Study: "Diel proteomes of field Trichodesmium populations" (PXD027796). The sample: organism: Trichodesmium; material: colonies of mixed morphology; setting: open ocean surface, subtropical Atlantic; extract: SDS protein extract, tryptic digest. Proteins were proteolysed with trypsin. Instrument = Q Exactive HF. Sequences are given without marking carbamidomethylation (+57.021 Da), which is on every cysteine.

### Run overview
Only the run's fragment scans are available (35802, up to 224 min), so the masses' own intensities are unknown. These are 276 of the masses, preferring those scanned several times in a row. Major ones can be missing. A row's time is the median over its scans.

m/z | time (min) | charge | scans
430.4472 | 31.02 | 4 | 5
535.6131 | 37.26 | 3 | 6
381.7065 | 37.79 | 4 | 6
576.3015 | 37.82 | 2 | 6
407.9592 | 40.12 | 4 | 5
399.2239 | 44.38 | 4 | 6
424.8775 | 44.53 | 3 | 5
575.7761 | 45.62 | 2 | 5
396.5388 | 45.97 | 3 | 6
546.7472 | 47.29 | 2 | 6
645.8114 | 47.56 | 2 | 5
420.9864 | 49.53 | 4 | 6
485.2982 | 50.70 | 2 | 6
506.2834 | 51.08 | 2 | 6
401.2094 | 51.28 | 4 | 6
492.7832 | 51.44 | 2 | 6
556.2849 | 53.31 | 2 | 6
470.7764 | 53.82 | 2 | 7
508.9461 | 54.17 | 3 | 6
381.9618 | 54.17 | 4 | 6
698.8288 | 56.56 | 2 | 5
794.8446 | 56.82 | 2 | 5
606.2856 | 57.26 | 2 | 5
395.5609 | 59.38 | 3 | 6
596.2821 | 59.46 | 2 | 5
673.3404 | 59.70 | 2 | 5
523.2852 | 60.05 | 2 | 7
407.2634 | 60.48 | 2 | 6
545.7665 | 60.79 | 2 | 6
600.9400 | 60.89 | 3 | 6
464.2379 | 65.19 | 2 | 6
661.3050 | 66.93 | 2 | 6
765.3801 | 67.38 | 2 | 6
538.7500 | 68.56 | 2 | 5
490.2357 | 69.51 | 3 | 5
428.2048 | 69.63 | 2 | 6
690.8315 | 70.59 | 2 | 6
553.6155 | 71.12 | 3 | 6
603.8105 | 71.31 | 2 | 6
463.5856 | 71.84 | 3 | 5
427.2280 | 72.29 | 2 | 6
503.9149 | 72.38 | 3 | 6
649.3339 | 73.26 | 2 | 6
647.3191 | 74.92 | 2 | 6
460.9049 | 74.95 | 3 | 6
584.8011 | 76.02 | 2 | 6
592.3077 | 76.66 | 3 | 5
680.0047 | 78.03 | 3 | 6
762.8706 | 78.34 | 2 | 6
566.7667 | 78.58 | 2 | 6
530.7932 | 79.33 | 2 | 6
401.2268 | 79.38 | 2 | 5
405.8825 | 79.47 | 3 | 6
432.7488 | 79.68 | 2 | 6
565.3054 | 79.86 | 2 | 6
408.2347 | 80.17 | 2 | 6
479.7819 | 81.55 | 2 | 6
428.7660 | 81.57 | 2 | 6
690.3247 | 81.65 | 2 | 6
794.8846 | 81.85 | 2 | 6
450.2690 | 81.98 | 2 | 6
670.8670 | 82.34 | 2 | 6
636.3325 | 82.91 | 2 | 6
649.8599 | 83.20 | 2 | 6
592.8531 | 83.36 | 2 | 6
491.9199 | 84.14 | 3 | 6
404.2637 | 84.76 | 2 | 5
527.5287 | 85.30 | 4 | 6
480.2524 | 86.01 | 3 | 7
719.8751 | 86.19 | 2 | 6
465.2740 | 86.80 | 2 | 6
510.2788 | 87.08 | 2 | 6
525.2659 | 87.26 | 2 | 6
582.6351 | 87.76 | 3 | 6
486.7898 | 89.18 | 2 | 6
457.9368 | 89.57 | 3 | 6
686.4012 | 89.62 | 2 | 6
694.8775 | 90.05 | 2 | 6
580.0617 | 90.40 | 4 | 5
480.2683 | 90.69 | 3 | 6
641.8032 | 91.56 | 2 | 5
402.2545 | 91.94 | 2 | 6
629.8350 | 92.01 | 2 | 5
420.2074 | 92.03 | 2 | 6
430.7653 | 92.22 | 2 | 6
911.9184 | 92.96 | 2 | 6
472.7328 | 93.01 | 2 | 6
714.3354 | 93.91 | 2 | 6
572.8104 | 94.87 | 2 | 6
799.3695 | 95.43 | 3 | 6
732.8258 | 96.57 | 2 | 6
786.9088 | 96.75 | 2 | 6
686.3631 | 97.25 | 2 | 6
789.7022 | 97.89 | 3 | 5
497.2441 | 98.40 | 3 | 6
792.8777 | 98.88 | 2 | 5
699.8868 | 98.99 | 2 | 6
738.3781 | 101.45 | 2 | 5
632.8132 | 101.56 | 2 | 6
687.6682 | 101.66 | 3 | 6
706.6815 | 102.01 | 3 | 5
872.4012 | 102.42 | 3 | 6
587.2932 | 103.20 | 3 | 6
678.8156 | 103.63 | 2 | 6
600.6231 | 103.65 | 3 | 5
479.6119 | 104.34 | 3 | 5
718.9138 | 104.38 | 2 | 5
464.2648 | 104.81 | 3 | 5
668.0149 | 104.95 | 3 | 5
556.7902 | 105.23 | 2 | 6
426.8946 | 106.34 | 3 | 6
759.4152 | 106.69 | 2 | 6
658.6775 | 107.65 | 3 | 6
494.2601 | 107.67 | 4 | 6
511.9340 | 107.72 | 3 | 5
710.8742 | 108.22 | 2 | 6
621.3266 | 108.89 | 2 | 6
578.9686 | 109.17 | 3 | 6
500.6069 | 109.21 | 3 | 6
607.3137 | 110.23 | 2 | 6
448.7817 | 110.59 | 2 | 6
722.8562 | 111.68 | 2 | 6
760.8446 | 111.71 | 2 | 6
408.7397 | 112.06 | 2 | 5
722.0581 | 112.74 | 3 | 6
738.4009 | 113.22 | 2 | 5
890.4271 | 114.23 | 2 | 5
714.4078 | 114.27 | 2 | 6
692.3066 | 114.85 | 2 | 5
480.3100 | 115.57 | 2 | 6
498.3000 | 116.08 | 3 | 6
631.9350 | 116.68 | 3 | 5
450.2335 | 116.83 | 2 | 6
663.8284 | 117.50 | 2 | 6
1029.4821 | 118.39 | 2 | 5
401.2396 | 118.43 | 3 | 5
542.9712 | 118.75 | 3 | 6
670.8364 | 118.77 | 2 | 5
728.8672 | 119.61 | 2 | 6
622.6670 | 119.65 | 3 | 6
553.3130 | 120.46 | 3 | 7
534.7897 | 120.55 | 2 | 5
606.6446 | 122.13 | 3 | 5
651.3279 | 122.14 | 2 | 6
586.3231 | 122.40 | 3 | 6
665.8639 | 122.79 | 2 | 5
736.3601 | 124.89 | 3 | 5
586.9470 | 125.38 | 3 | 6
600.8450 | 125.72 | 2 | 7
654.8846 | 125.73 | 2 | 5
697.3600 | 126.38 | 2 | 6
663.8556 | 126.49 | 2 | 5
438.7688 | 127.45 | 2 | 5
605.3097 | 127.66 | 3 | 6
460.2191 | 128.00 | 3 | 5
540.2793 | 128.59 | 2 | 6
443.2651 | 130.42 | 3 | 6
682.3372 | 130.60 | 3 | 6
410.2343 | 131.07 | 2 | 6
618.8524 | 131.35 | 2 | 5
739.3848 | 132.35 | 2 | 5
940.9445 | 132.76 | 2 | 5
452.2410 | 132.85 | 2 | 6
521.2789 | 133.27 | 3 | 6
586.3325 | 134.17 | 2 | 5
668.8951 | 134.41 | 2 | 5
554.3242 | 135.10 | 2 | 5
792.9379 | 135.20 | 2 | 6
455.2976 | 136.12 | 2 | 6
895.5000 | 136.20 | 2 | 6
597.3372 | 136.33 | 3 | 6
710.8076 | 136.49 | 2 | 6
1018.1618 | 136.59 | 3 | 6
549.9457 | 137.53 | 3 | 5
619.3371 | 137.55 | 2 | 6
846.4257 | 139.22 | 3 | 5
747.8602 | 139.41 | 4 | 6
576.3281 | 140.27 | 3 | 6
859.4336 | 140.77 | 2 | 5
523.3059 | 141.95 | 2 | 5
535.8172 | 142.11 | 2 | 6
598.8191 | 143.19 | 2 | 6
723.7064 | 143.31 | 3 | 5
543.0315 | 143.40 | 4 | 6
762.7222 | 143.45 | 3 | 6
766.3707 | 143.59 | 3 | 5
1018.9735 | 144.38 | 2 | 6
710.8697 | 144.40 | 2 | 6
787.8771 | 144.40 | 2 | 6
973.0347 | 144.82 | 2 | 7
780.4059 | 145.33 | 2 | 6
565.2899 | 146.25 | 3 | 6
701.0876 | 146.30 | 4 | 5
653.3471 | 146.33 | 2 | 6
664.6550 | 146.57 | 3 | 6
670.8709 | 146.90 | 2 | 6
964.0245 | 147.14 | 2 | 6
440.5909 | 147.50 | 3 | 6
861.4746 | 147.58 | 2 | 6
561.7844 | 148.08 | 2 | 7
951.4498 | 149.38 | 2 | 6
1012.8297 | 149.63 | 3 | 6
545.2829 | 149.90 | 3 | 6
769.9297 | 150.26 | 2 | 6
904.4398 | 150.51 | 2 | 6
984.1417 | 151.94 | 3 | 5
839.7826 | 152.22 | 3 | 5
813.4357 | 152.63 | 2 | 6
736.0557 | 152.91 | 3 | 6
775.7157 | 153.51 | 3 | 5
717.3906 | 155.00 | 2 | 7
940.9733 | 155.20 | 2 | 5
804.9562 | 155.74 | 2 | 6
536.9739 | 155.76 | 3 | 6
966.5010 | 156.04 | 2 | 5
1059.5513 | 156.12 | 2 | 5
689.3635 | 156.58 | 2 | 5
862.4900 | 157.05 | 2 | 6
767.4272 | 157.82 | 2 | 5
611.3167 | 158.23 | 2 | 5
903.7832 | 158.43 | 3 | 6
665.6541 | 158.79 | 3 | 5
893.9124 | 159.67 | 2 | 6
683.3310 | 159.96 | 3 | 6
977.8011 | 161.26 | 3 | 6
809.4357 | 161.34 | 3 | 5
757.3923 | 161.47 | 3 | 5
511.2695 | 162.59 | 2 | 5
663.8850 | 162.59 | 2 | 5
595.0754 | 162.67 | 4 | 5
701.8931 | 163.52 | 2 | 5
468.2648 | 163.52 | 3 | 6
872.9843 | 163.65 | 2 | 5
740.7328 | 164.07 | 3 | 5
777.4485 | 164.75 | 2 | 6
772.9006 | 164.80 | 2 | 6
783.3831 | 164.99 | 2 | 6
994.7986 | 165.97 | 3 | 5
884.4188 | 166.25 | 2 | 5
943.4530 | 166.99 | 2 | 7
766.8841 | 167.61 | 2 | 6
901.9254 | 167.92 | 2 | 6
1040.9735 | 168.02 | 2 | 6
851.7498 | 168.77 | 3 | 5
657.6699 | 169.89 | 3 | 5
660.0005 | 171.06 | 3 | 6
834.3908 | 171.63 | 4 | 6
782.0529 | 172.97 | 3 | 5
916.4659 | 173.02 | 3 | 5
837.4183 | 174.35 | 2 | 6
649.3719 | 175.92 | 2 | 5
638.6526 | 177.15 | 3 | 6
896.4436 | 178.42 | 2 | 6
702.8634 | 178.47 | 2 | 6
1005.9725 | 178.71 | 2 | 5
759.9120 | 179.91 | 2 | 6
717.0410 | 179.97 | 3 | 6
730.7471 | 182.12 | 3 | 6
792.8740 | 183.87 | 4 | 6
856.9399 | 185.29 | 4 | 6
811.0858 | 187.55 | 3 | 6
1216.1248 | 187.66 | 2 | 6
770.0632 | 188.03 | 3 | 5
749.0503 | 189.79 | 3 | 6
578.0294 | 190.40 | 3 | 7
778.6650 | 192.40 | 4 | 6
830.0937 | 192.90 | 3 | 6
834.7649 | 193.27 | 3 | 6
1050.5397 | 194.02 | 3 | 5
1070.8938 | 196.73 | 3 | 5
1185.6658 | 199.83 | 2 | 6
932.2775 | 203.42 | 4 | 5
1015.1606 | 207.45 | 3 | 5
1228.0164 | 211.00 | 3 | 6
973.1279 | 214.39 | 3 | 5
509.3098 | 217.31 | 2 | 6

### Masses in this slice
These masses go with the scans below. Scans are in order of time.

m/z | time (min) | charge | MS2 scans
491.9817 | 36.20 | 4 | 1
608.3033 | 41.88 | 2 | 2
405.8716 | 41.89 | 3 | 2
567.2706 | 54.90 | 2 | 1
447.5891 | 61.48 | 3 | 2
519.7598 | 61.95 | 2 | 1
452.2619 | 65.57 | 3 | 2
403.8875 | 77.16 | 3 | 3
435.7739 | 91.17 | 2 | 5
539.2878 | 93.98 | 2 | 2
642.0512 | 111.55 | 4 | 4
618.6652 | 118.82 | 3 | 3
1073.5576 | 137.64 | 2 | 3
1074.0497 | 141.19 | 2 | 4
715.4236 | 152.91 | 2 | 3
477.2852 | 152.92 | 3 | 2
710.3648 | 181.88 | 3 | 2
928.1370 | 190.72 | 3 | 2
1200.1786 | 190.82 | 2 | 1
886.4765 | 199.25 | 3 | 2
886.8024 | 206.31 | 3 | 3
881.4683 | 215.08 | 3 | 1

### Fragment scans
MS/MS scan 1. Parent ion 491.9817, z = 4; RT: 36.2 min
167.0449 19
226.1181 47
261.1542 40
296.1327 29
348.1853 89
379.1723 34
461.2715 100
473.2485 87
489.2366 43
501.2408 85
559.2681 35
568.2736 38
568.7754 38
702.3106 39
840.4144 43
Top hit: GTRGESGGQTGHTYDISNK (strong)
Annotated peaks:
y2 +NK	261.1542
y3 +S	348.1853
y4 +I	461.2715
y7 +TYD	840.4144
y8++ +H	489.2366
y10++ +TG	568.2736
b5	501.2408
b8 +SGG	702.3106
y5-NH3	559.2681
a5	473.2485
int. TGH	296.1327
y10++ 13C	568.7754

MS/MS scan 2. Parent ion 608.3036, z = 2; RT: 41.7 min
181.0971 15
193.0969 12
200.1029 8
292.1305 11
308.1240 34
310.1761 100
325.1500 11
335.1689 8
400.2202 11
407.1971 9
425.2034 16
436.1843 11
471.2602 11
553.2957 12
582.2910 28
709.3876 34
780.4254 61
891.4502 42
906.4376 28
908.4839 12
Top hit: SGYQAGVKDYK (very strong)
Annotated peaks:
y2 +YK	310.1761
y3 +D	425.2034
y4 +K	553.2957
y6 +GV	709.3876
y7 +A	780.4254
y8 +Q	908.4839
b3 +SGY	308.1240
b4 +Q	436.1843
b9	906.4376
y3-H2O	407.1971
y8-NH3	891.4502
int. QA	200.1029
int. YQ	292.1305
int. GVKD	400.2202

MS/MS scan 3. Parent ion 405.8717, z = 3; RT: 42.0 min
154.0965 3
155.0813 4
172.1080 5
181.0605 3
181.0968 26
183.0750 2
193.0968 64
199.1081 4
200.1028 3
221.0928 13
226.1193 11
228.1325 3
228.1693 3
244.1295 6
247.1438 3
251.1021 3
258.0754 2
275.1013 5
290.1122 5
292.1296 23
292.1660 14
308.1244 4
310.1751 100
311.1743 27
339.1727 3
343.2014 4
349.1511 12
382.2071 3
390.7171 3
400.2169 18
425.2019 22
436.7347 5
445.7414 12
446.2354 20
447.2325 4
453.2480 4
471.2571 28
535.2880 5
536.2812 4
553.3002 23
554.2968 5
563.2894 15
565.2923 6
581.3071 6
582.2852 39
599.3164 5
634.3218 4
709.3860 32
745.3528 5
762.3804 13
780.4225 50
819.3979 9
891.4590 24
The same neutral mass as scan 2, at another charge and at about the same time. The peaks in common include scan 2's b3, y2, y3, y4, y6 and y7.
Top hit: SGYQAGVKDYK (very strong)
Annotated peaks:
y2 +YK	310.1751
y3 +D	425.2019
y4 +K	553.3002
y6 +GV	709.3860
y7 +A	780.4225
y7++	390.7171
y9++ +YQ	536.2812
b3 +SGY	308.1244
y2-H2O	292.1660
y4-H2O	535.2880
y7-NH3++	382.2071
y8-NH3	891.4590
y8-H2O++	445.7414
y8-NH3++	446.2354
b3-H2O	290.1122
int. QA-CO	172.1080
int. GY-CO	193.0968
int. QA	200.1028
int. GY	221.0928
int. AGV	228.1325
int. VK	228.1693
int. KD	244.1295
int. YQ	292.1296
int. GYQ	349.1511
int. GVKD	400.2169

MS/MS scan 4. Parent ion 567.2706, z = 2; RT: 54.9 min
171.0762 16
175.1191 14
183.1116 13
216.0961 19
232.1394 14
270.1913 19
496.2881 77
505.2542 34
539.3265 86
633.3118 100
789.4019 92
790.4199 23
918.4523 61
Top hit: SGAEGVQCIGR (very strong)
Annotated peaks:
y1 +R	175.1191
y2 +G	232.1394
y4 +CI	505.2542
y5 +Q	633.3118
y7 +GV	789.4019
y8 +E	918.4523
b3 +SGA	216.0961

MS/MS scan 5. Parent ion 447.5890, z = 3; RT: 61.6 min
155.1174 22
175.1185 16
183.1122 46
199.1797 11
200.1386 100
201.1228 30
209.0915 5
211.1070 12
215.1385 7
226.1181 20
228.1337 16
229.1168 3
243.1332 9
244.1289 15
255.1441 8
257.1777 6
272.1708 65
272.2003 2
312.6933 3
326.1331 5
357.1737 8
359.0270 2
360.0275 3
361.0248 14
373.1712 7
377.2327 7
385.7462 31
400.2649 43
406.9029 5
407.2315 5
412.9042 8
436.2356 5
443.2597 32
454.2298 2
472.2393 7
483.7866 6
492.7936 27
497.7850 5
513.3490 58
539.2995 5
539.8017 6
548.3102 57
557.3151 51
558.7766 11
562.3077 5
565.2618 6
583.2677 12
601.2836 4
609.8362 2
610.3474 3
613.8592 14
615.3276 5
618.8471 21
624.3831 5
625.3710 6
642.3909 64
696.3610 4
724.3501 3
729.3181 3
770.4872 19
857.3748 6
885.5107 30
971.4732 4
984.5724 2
Top hit: NLEVDKEIKPR (very strong)
Annotated peaks:
y1 +R	175.1185
y2 +P	272.1708
y3 +K	400.2649
y4 +I	513.3490
y4++	257.1777
y5 +E	642.3909
y6 +K	770.4872
y6++	385.7462
y7 +D	885.5107
y7++	443.2597
y8 +V	984.5724
y8++	492.7936
y9++ +E	557.3151
y10++ +L	613.8592
b2 +NL	228.1337
b3 +E	357.1737
y2-NH3	255.1441
y5-H2O	624.3831
y5-NH3	625.3710
y5-H2O++	312.6933
y6-NH3++	377.2327
y8-H2O++	483.7866
y9-H2O++	548.3102
b2-NH3	211.1070
a2	200.1386
int. EV-CO	201.1228
int. LE-CO	215.1385
int. EV	229.1168
int. LE	243.1332
int. DK	244.1289
int. DKE	373.1712
int. EVDK	472.2393

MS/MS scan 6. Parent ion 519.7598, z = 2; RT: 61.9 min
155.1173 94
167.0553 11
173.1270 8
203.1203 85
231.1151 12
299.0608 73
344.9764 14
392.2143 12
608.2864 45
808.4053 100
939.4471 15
Top hit: VMSLTDGTSK (strong)
Annotated peaks:
y4	392.2143
y6 +TD	608.2864
y8 +SL	808.4053
y9 +M	939.4471
b2 +VM	231.1151
a2	203.1203

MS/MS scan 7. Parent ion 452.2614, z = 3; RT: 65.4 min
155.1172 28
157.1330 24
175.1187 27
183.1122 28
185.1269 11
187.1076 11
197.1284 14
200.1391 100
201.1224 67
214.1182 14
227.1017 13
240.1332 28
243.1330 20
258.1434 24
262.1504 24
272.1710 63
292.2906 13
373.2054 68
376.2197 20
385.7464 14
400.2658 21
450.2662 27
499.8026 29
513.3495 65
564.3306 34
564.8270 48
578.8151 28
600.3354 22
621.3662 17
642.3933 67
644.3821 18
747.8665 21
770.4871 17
Top hit: not identified

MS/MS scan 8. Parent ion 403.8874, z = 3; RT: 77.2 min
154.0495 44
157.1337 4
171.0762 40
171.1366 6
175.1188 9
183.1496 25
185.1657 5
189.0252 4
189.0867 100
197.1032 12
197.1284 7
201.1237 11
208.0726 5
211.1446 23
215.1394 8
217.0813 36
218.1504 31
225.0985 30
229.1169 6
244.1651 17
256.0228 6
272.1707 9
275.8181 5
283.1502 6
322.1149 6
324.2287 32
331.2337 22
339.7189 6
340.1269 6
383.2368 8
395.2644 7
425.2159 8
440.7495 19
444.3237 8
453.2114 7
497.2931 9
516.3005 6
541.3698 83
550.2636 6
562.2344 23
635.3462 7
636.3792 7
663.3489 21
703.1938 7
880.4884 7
Top hit: SELDSHPLLAK (very strong)
Annotated peaks:
y2 +AK	218.1504
y3 +L	331.2337
y4 +L	444.3237
y5 +P	541.3698
y6++ +H	339.7189
y7++ +S	383.2368
y8 +D	880.4884
y8++	440.7495
y9++ +L	497.2931
b2 +SE	217.0813
y2-NH3	201.1237
a2	189.0867
int. PL-CO	183.1496
int. SH-CO	197.1032
int. PL	211.1446
int. SH	225.0985
int. LD	229.1169
int. DSH-H2O	322.1149
int. PLL	324.2287
int. DSH	340.1269
int. PLLA	395.2644
int. LDSH	453.2114

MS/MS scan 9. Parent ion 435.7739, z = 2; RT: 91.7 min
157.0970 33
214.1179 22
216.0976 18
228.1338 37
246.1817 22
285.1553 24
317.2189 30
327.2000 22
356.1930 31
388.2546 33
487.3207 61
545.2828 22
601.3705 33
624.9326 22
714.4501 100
Top hit: GVLNVAAVK (strong)
Annotated peaks:
y2 +VK	246.1817
y3 +A	317.2189
y4 +A	388.2546
y5 +V	487.3207
y6 +N	601.3705
y7 +L	714.4501
b2 +GV	157.0970
int. NV	214.1179
int. LN	228.1338
int. NVA	285.1553
int. VLN	327.2000
int. NVAA	356.1930

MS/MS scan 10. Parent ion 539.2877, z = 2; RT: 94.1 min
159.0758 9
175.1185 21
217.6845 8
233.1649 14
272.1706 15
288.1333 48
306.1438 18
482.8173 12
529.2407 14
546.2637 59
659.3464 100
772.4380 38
Top hit: GTFIINGAER (strong)
Annotated peaks:
y1 +R	175.1185
y5	546.2637
y6 +I	659.3464
y7 +I	772.4380
b2 +GT	159.0758
b3 +F	306.1438
y5-NH3	529.2407
b3-H2O	288.1333

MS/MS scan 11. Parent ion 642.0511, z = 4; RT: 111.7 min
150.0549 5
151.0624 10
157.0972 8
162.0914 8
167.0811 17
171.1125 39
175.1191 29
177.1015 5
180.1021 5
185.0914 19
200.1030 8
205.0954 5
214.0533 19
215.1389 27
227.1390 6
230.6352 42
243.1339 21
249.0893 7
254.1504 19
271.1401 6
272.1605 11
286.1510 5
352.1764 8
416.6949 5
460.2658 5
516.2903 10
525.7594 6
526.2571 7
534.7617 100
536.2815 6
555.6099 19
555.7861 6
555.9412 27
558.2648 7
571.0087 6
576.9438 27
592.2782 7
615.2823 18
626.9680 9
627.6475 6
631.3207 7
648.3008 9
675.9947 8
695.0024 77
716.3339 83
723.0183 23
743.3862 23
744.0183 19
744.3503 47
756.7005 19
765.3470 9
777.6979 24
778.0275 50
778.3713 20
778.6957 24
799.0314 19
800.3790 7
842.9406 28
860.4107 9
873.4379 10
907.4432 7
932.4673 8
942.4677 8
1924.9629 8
Top hit: GITM(ox)GFVDLM(ox)REDHVEQDRER (very strong)
Annotated peaks:
y1 +R	175.1191
y3 +RE	460.2658
y3++	230.6352
y5++ +QD	352.1764
y6++ +E	416.6949
y8++ +HV	534.7617
y9++ +D	592.2782
y13+++	576.9438
y14+++ +D	615.2823
y15+++ +V	648.3008
y17+++ +GF	716.3339
y18+++ +M(ox)	765.3470
y19+++ +T	799.0314
b2 +GI	171.1125
b3 +T	272.1605
y2-H2O	286.1510
y4-NH3	558.2648
y8-H2O++	525.7594
b3-H2O	254.1504
int. GF-CO	177.1015
int. GF	205.0954
int. IT	215.1389
int. TM(ox)	249.0893
y8-H2O++ 13C	526.2571

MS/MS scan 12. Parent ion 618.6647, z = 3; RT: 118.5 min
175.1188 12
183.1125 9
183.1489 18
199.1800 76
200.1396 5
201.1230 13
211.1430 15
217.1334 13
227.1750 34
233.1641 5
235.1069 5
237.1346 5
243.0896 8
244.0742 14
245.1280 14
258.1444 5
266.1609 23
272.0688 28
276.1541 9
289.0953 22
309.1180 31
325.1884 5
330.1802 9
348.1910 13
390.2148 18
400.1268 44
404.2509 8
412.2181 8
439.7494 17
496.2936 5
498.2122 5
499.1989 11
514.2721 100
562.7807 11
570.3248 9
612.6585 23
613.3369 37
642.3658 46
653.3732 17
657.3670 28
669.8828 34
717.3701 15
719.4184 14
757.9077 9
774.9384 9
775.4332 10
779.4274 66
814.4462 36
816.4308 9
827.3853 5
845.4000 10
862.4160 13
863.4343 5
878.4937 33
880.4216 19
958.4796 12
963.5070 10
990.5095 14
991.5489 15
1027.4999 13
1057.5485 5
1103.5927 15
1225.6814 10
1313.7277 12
Top hit: QCQVLSFIVHKPNQR (very strong)
Annotated peaks:
y1 +R	175.1188
y4 +PNQ	514.2721
y5 +K	642.3658
y6 +H	779.4274
y6++	390.2148
y7 +V	878.4937
y7++	439.7494
y8++ +I	496.2936
y10 +SF	1225.6814
y10++	613.3369
y11++ +L	669.8828
y12++ +V	719.4184
b2 +QC	289.0953
y13-NH3++	774.9384
b2-NH3	272.0688
b3-NH3	400.1268
b4-H2O	498.2122
b4-NH3	499.1989
b7-H2O	845.4000
b8-H2O	958.4796
b9-H2O	1057.5485
precursor-H2O+++	612.6585
int. LS-H2O	183.1125
int. LS	201.1230
int. SF	235.1069
int. VH	237.1346
int. HK	266.1609
int. LSF-H2O	330.1802
int. LSF	348.1910
y13-NH3++ 13C	775.4332

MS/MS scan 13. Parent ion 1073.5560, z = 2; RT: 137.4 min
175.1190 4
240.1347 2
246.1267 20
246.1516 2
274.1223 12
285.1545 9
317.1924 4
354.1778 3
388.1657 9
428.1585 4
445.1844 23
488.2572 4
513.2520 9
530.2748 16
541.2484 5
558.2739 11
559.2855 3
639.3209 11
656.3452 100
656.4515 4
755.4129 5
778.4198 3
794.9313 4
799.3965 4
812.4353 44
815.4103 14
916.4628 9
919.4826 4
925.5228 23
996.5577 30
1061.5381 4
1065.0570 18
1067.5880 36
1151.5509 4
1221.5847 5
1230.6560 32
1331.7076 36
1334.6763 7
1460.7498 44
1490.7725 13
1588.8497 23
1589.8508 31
Top hit: CLNGLKETYAALGVPAGNAAR (very strong)
Annotated peaks:
y1 +R	175.1190
y2 +A	246.1516
y3 +A	317.1924
y5 +GN	488.2572
y6 +A	559.2855
y7 +P	656.3452
y8 +V	755.4129
y9 +G	812.4353
y10 +L	925.5228
y11 +A	996.5577
y12 +A	1067.5880
y13 +Y	1230.6560
y14 +T	1331.7076
y15 +E	1460.7498
y16 +K	1588.8497
y16++	794.9313
b2 +CL	274.1223
b3 +N	388.1657
b4 +G	445.1844
b5 +L	558.2739
b7 +KE	815.4103
b8 +T	916.4628
b11 +YAA	1221.5847
b12 +L	1334.6763
b14 +GV	1490.7725
y7-NH3	639.3209
b4-NH3	428.1585
b5-NH3	541.2484
a2	246.1267
a5	530.2748
precursor-NH3++	1065.0570
int. LNG	285.1545
y16 13C	1589.8508

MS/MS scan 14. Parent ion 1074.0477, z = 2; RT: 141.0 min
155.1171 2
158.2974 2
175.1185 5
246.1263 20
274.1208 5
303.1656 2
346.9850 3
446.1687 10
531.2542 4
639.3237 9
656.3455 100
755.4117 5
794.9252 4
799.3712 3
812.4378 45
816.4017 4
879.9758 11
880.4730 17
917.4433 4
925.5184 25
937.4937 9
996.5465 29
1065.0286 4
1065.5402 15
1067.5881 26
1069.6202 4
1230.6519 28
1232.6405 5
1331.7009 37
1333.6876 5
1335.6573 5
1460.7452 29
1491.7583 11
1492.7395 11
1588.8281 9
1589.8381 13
Compared with scan 13, this peptide measures about 0.98 Da heavier. Shared peaks include that scan's y9, y10, y11, y12, y13, y14, y15 and y16++. Shifted by that mass: that scan's b4 to 446.1687, b7 to 816.4017, b8 to 917.4433, b12 to 1335.6573, b14 to 1491.7583.
Top hit: CLN(deam)GLKETYAALGVPAGNAAR (very strong)
Annotated peaks:
y1 +R	175.1185
y7	656.3455
y8 +V	755.4117
y9 +G	812.4378
y10 +L	925.5184
y11 +A	996.5465
y12 +A	1067.5881
y13 +Y	1230.6519
y14 +T	1331.7009
y15 +E	1460.7452
y16++ +K	794.9252
y18++ +GL	879.9758
y19++ +N(deam)	937.4937
b2 +CL	274.1208
b4 +N(deam)G	446.1687
b7 +LKE	816.4017
b8 +T	917.4433
b12	1335.6573
b14 +GV	1491.7583
y7-NH3	639.3237
b7-NH3	799.3712
a2	246.1263
precursor-H2O++	1065.0286
precursor-NH3++	1065.5402
y18++ 13C	880.4730

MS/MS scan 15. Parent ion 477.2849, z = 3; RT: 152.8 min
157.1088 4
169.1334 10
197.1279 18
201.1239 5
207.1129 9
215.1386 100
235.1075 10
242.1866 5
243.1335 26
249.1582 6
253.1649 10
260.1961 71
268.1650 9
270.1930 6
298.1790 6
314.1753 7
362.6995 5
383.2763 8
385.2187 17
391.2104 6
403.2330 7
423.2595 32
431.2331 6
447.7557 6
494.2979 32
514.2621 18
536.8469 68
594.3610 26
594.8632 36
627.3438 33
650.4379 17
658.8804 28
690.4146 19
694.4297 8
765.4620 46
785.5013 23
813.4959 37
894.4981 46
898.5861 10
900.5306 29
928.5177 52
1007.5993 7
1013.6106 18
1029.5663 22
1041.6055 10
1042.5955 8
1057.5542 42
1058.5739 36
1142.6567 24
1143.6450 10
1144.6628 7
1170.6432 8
Top hit: LEDLRIPVAYLK (very strong)
Annotated peaks:
y2 +LK	260.1961
y3 +Y	423.2595
y4 +A	494.2979
y6 +PV	690.4146
y9++ +LRI	536.8469
y10++ +D	594.3610
y11++ +E	658.8804
b2 +LE	243.1335
b5 +DLR	627.3438
b5++	314.1753
b10	1170.6432
y2-H2O	242.1866
a2	215.1386
a10	1142.6567
int. PV-CO	169.1334
int. PV	197.1279
int. AY-CO	207.1129
int. AY	235.1075
int. PVA	268.1650
int. LR	270.1930
int. LRI	383.2763
int. DLR	385.2187
int. EDLR	514.2621
y10++ 13C	594.8632

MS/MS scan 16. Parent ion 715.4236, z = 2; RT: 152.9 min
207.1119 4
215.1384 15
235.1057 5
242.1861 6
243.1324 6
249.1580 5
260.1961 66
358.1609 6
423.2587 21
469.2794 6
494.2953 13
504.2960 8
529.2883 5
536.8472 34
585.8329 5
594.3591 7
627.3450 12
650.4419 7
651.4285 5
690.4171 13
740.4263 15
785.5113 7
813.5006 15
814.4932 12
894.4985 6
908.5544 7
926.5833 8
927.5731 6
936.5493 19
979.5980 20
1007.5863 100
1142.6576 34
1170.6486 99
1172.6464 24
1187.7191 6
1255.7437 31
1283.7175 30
The same neutral mass as scan 15, at another charge and at about the same time. Recurring here: scan 15's b5, b10, y2, y3, y4, y6, y9++ and y10++.
Top hit: LEDLRIPVAYLK (very strong)
Annotated peaks:
y2 +LK	260.1961
y3 +Y	423.2587
y4 +A	494.2953
y6 +PV	690.4171
y9++ +LRI	536.8472
y10 +D	1187.7191
y10++	594.3591
b2 +LE	243.1324
b3 +D	358.1609
b5 +LR	627.3450
b6 +I	740.4263
b8 +PV	936.5493
b9 +A	1007.5863
b9++	504.2960
b10 +Y	1170.6486
b10++	585.8329
y2-H2O	242.1861
a2	215.1384
a8	908.5544
a10	1142.6576
int. AY-CO	207.1119
int. AY	235.1057

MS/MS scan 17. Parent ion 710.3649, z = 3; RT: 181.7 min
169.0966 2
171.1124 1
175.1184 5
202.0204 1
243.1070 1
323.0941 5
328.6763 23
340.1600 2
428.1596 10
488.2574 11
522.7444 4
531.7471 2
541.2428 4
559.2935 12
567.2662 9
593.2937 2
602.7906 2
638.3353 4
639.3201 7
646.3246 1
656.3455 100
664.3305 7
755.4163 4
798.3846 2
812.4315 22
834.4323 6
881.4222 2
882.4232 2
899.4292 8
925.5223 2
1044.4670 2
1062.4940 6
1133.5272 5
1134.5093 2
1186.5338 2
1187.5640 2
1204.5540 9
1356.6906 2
Against scan 13, the neutral mass is about 17.02 Da lighter. Recurring here: scan 13's y1, y5, y6, y7, y8, y9 and y10. Shifted by that mass: scan 13's b4 to 428.1596, b5 to 541.2428, b7 to 798.3846, b8 to 899.4292, b11 to 1204.5540.
Top hit: CLN(-nh3)GLKETYAALGVPAGNAAR (moderate)
Annotated peaks:
y1 +R	175.1184
y5	488.2574
y6 +A	559.2935
y7 +P	656.3455
y7++	328.6763
y8 +V	755.4163
y9 +G	812.4315
y10 +L	925.5223
b4	428.1596
b5 +L	541.2428
b7 +KE	798.3846
b8 +T	899.4292
b9 +Y	1062.4940
b9++	531.7471
b10 +A	1133.5272
b10++	567.2662
b11 +A	1204.5540
b11++	602.7906
y7-NH3	639.3201
b8-H2O	881.4222
b9-H2O	1044.4670
b9-H2O++	522.7444
int. PA	169.0966
int. GL	171.1124
int. AGN	243.1070
int. PAGN	340.1600

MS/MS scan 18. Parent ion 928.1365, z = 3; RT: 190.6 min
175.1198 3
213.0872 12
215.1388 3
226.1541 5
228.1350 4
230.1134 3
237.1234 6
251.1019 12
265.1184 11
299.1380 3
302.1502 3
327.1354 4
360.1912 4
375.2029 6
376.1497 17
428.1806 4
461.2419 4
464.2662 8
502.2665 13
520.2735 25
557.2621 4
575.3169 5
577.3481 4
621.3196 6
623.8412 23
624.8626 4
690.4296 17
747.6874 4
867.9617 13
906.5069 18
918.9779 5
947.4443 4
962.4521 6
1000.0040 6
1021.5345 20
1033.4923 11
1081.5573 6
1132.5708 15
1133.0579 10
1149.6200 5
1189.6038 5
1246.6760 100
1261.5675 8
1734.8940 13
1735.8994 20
Top hit: DYKLTYYTPDYIPKDTDLLAAFR (very strong)
Annotated peaks:
y1 +R	175.1198
y4 +AAF	464.2662
y5 +L	577.3481
y6 +L	690.4296
y8 +TD	906.5069
y9 +D	1021.5345
y10 +K	1149.6200
y10++	575.3169
y11 +P	1246.6760
y11++	623.8412
y15	1734.8940
y15++	867.9617
y17++ +YT	1000.0040
y18++ +Y	1081.5573
b4	520.2735
b5 +T	621.3196
b7 +YY	947.4443
b4-H2O	502.2665
a2	251.1019
int. PD	213.0872
int. LT	215.1388
int. PK	226.1541
int. TY-CO	237.1234
int. TY	265.1184
int. YY-CO	299.1380
int. YY	327.1354
int. PDY	376.1497
int. TYY	428.1806
y15 13C	1735.8994

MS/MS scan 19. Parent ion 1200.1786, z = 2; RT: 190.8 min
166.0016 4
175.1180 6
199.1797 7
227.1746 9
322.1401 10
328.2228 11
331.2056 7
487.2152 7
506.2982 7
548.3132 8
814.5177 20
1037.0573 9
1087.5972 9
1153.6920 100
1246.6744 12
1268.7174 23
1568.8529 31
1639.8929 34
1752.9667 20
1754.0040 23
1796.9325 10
Top hit: LITYGVLAGDKDPIESIGLIGVR (very strong)
Annotated peaks:
y1 +R	175.1180
y3 +GV	331.2056
y8	814.5177
y11 +PIE	1153.6920
y12 +D	1268.7174
y15 +GDK	1568.8529
y16 +A	1639.8929
y17 +L	1752.9667
b2 +LI	227.1746
b3 +T	328.2228
b5 +YG	548.3132
b12	1246.6744
a2	199.1797
int. TYG	322.1401

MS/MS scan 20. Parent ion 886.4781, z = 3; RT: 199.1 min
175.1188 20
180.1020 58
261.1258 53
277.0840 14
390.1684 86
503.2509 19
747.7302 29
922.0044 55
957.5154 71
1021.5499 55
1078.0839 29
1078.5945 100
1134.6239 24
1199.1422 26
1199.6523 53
Top hit: unknown

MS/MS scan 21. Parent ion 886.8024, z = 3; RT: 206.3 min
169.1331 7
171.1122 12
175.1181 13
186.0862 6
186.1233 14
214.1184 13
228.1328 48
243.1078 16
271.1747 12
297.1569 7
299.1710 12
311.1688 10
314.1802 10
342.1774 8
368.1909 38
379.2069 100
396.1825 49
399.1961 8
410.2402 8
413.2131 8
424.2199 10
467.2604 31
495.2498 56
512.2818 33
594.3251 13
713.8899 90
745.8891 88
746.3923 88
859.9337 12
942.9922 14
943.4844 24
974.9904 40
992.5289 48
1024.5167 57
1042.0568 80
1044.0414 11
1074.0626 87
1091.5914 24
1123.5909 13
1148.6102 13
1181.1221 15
Top hit: GLGANVIVTEVDPVRAIEAIM(ox)DGFR (very weak)
Annotated peaks:
y1 +R	175.1181
y3 +GF	379.2069
y13++	745.8891
y19++	1074.0626
y20++ +V	1123.5909
b2 +GL	171.1122
b3 +G	228.1328
b4 +A	299.1710
b5 +N	413.2131
b6 +V	512.2818
y13-CH4SO++	713.8899
y19-CH4SO++	1042.0568
y20-CH4SO++	1091.5914
b5-NH3	396.1825
b6-NH3	495.2498
a4	271.1747
int. AN	186.0862
int. NV-CO	186.1233
int. NV	214.1184
int. GAN	243.1078
int. GANV	342.1774
y13++ 13C	746.3923

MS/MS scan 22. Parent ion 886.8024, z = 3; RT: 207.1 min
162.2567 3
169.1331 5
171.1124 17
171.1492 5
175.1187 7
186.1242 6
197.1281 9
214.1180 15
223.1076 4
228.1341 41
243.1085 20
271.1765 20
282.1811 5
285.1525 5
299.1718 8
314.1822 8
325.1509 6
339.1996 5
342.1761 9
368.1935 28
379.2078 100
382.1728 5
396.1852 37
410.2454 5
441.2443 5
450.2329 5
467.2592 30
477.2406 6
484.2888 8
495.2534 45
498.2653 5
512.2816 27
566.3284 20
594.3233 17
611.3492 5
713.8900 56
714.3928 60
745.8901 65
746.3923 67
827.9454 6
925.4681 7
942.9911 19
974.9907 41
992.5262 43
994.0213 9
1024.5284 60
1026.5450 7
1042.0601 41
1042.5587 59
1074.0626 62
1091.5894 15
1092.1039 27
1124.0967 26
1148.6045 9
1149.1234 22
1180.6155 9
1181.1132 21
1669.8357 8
Top hit: GLGANVIVTEVDPVRAIEAIM(ox)DGFR (very weak)
Annotated peaks:
y1 +R	175.1187
y3 +GF	379.2078
y13++	745.8901
y19++	1074.0626
y21++ +NV	1180.6155
b2 +GL	171.1124
b3 +G	228.1341
b4 +A	299.1718
b6 +NV	512.2816
y13-CH4SO++	713.8900
y19-CH4SO++	1042.0601
b5-NH3	396.1852
b6-NH3	495.2534
a4	271.1765
a6	484.2888
int. GAN	243.1085
int. GANV	342.1761
y13-CH4SO++ 13C	714.3928
y13++ 13C	746.3923
y19-CH4SO++ 13C	1042.5587
y21++ 13C	1181.1132

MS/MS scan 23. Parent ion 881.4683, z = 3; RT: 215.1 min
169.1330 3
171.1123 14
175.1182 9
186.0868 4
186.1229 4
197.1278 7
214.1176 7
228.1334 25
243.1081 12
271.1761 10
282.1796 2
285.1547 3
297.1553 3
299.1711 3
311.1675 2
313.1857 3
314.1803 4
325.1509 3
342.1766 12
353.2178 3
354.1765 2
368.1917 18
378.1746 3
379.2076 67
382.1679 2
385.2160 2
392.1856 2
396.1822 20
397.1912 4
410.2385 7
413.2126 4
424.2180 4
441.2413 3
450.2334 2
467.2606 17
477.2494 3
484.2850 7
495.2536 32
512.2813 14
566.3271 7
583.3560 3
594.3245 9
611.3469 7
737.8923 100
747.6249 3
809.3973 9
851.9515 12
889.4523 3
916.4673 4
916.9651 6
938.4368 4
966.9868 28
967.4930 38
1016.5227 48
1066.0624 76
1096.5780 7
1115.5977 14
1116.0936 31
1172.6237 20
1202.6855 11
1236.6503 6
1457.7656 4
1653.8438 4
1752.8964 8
Top hit: GLGANVIVTEVDPVRAIEAIMDGFR (weak) / GLGANVVITEVDPVRAIEAIMDGFR (very weak)
Two adjacent residues could be the other way round.
Annotated peaks for the leading candidate:
y1 +R	175.1182
y3 +GF	379.2076
y7	809.3973
y8 +E	938.4368
y13++	737.8923
y19++	1066.0624
y20++ +V	1115.5977
y21++ +N	1172.6237
y23++ +GA	1236.6503
b2 +GL	171.1123
b3 +G	228.1334
b4 +A	299.1711
b5 +N	413.2126
b6 +V	512.2813
y13-NH3	1457.7656
b5-NH3	396.1822
b6-NH3	495.2536
a4	271.1761
a5	385.2160
a6	484.2850
int. PV-CO	169.1330
int. AN	186.0868
int. NV-CO	186.1229
int. PV	197.1278
int. NV	214.1176
int. GAN	243.1081
int. ANV	285.1547
int. GANV	342.1766
y20++ 13C	1116.0936

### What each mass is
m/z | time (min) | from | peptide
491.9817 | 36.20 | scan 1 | GTRGESGGQTGHTYDISNK
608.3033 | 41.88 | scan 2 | SGYQAGVKDYK
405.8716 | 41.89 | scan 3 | SGYQAGVKDYK
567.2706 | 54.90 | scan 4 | SGAEGVQCIGR
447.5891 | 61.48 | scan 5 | NLEVDKEIKPR
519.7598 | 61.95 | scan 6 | VMSLTDGTSK
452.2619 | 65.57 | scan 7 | unassigned
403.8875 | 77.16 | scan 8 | SELDSHPLLAK
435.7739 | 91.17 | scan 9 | GVLNVAAVK
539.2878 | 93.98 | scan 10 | GTFIINGAER
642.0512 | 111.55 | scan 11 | GITM(ox)GFVDLM(ox)REDHVEQDRER
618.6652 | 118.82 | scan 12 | QCQVLSFIVHKPNQR
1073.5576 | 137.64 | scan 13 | CLNGLKETYAALGVPAGNAAR
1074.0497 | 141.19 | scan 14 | CLN(deam)GLKETYAALGVPAGNAAR
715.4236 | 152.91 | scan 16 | LEDLRIPVAYLK
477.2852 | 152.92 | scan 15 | LEDLRIPVAYLK
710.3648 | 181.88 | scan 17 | CLN(-nh3)GLKETYAALGVPAGNAAR (uncertain)
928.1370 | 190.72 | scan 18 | DYKLTYYTPDYIPKDTDLLAAFR
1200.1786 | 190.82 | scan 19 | LITYGVLAGDKDPIESIGLIGVR
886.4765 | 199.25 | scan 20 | unassigned
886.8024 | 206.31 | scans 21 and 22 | GLGANVIVTEVDPVRAIEAIM(ox)DGFR (only a guess)
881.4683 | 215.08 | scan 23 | GLGANVIVTEVDPVRAIEAIMDGFR (uncertain)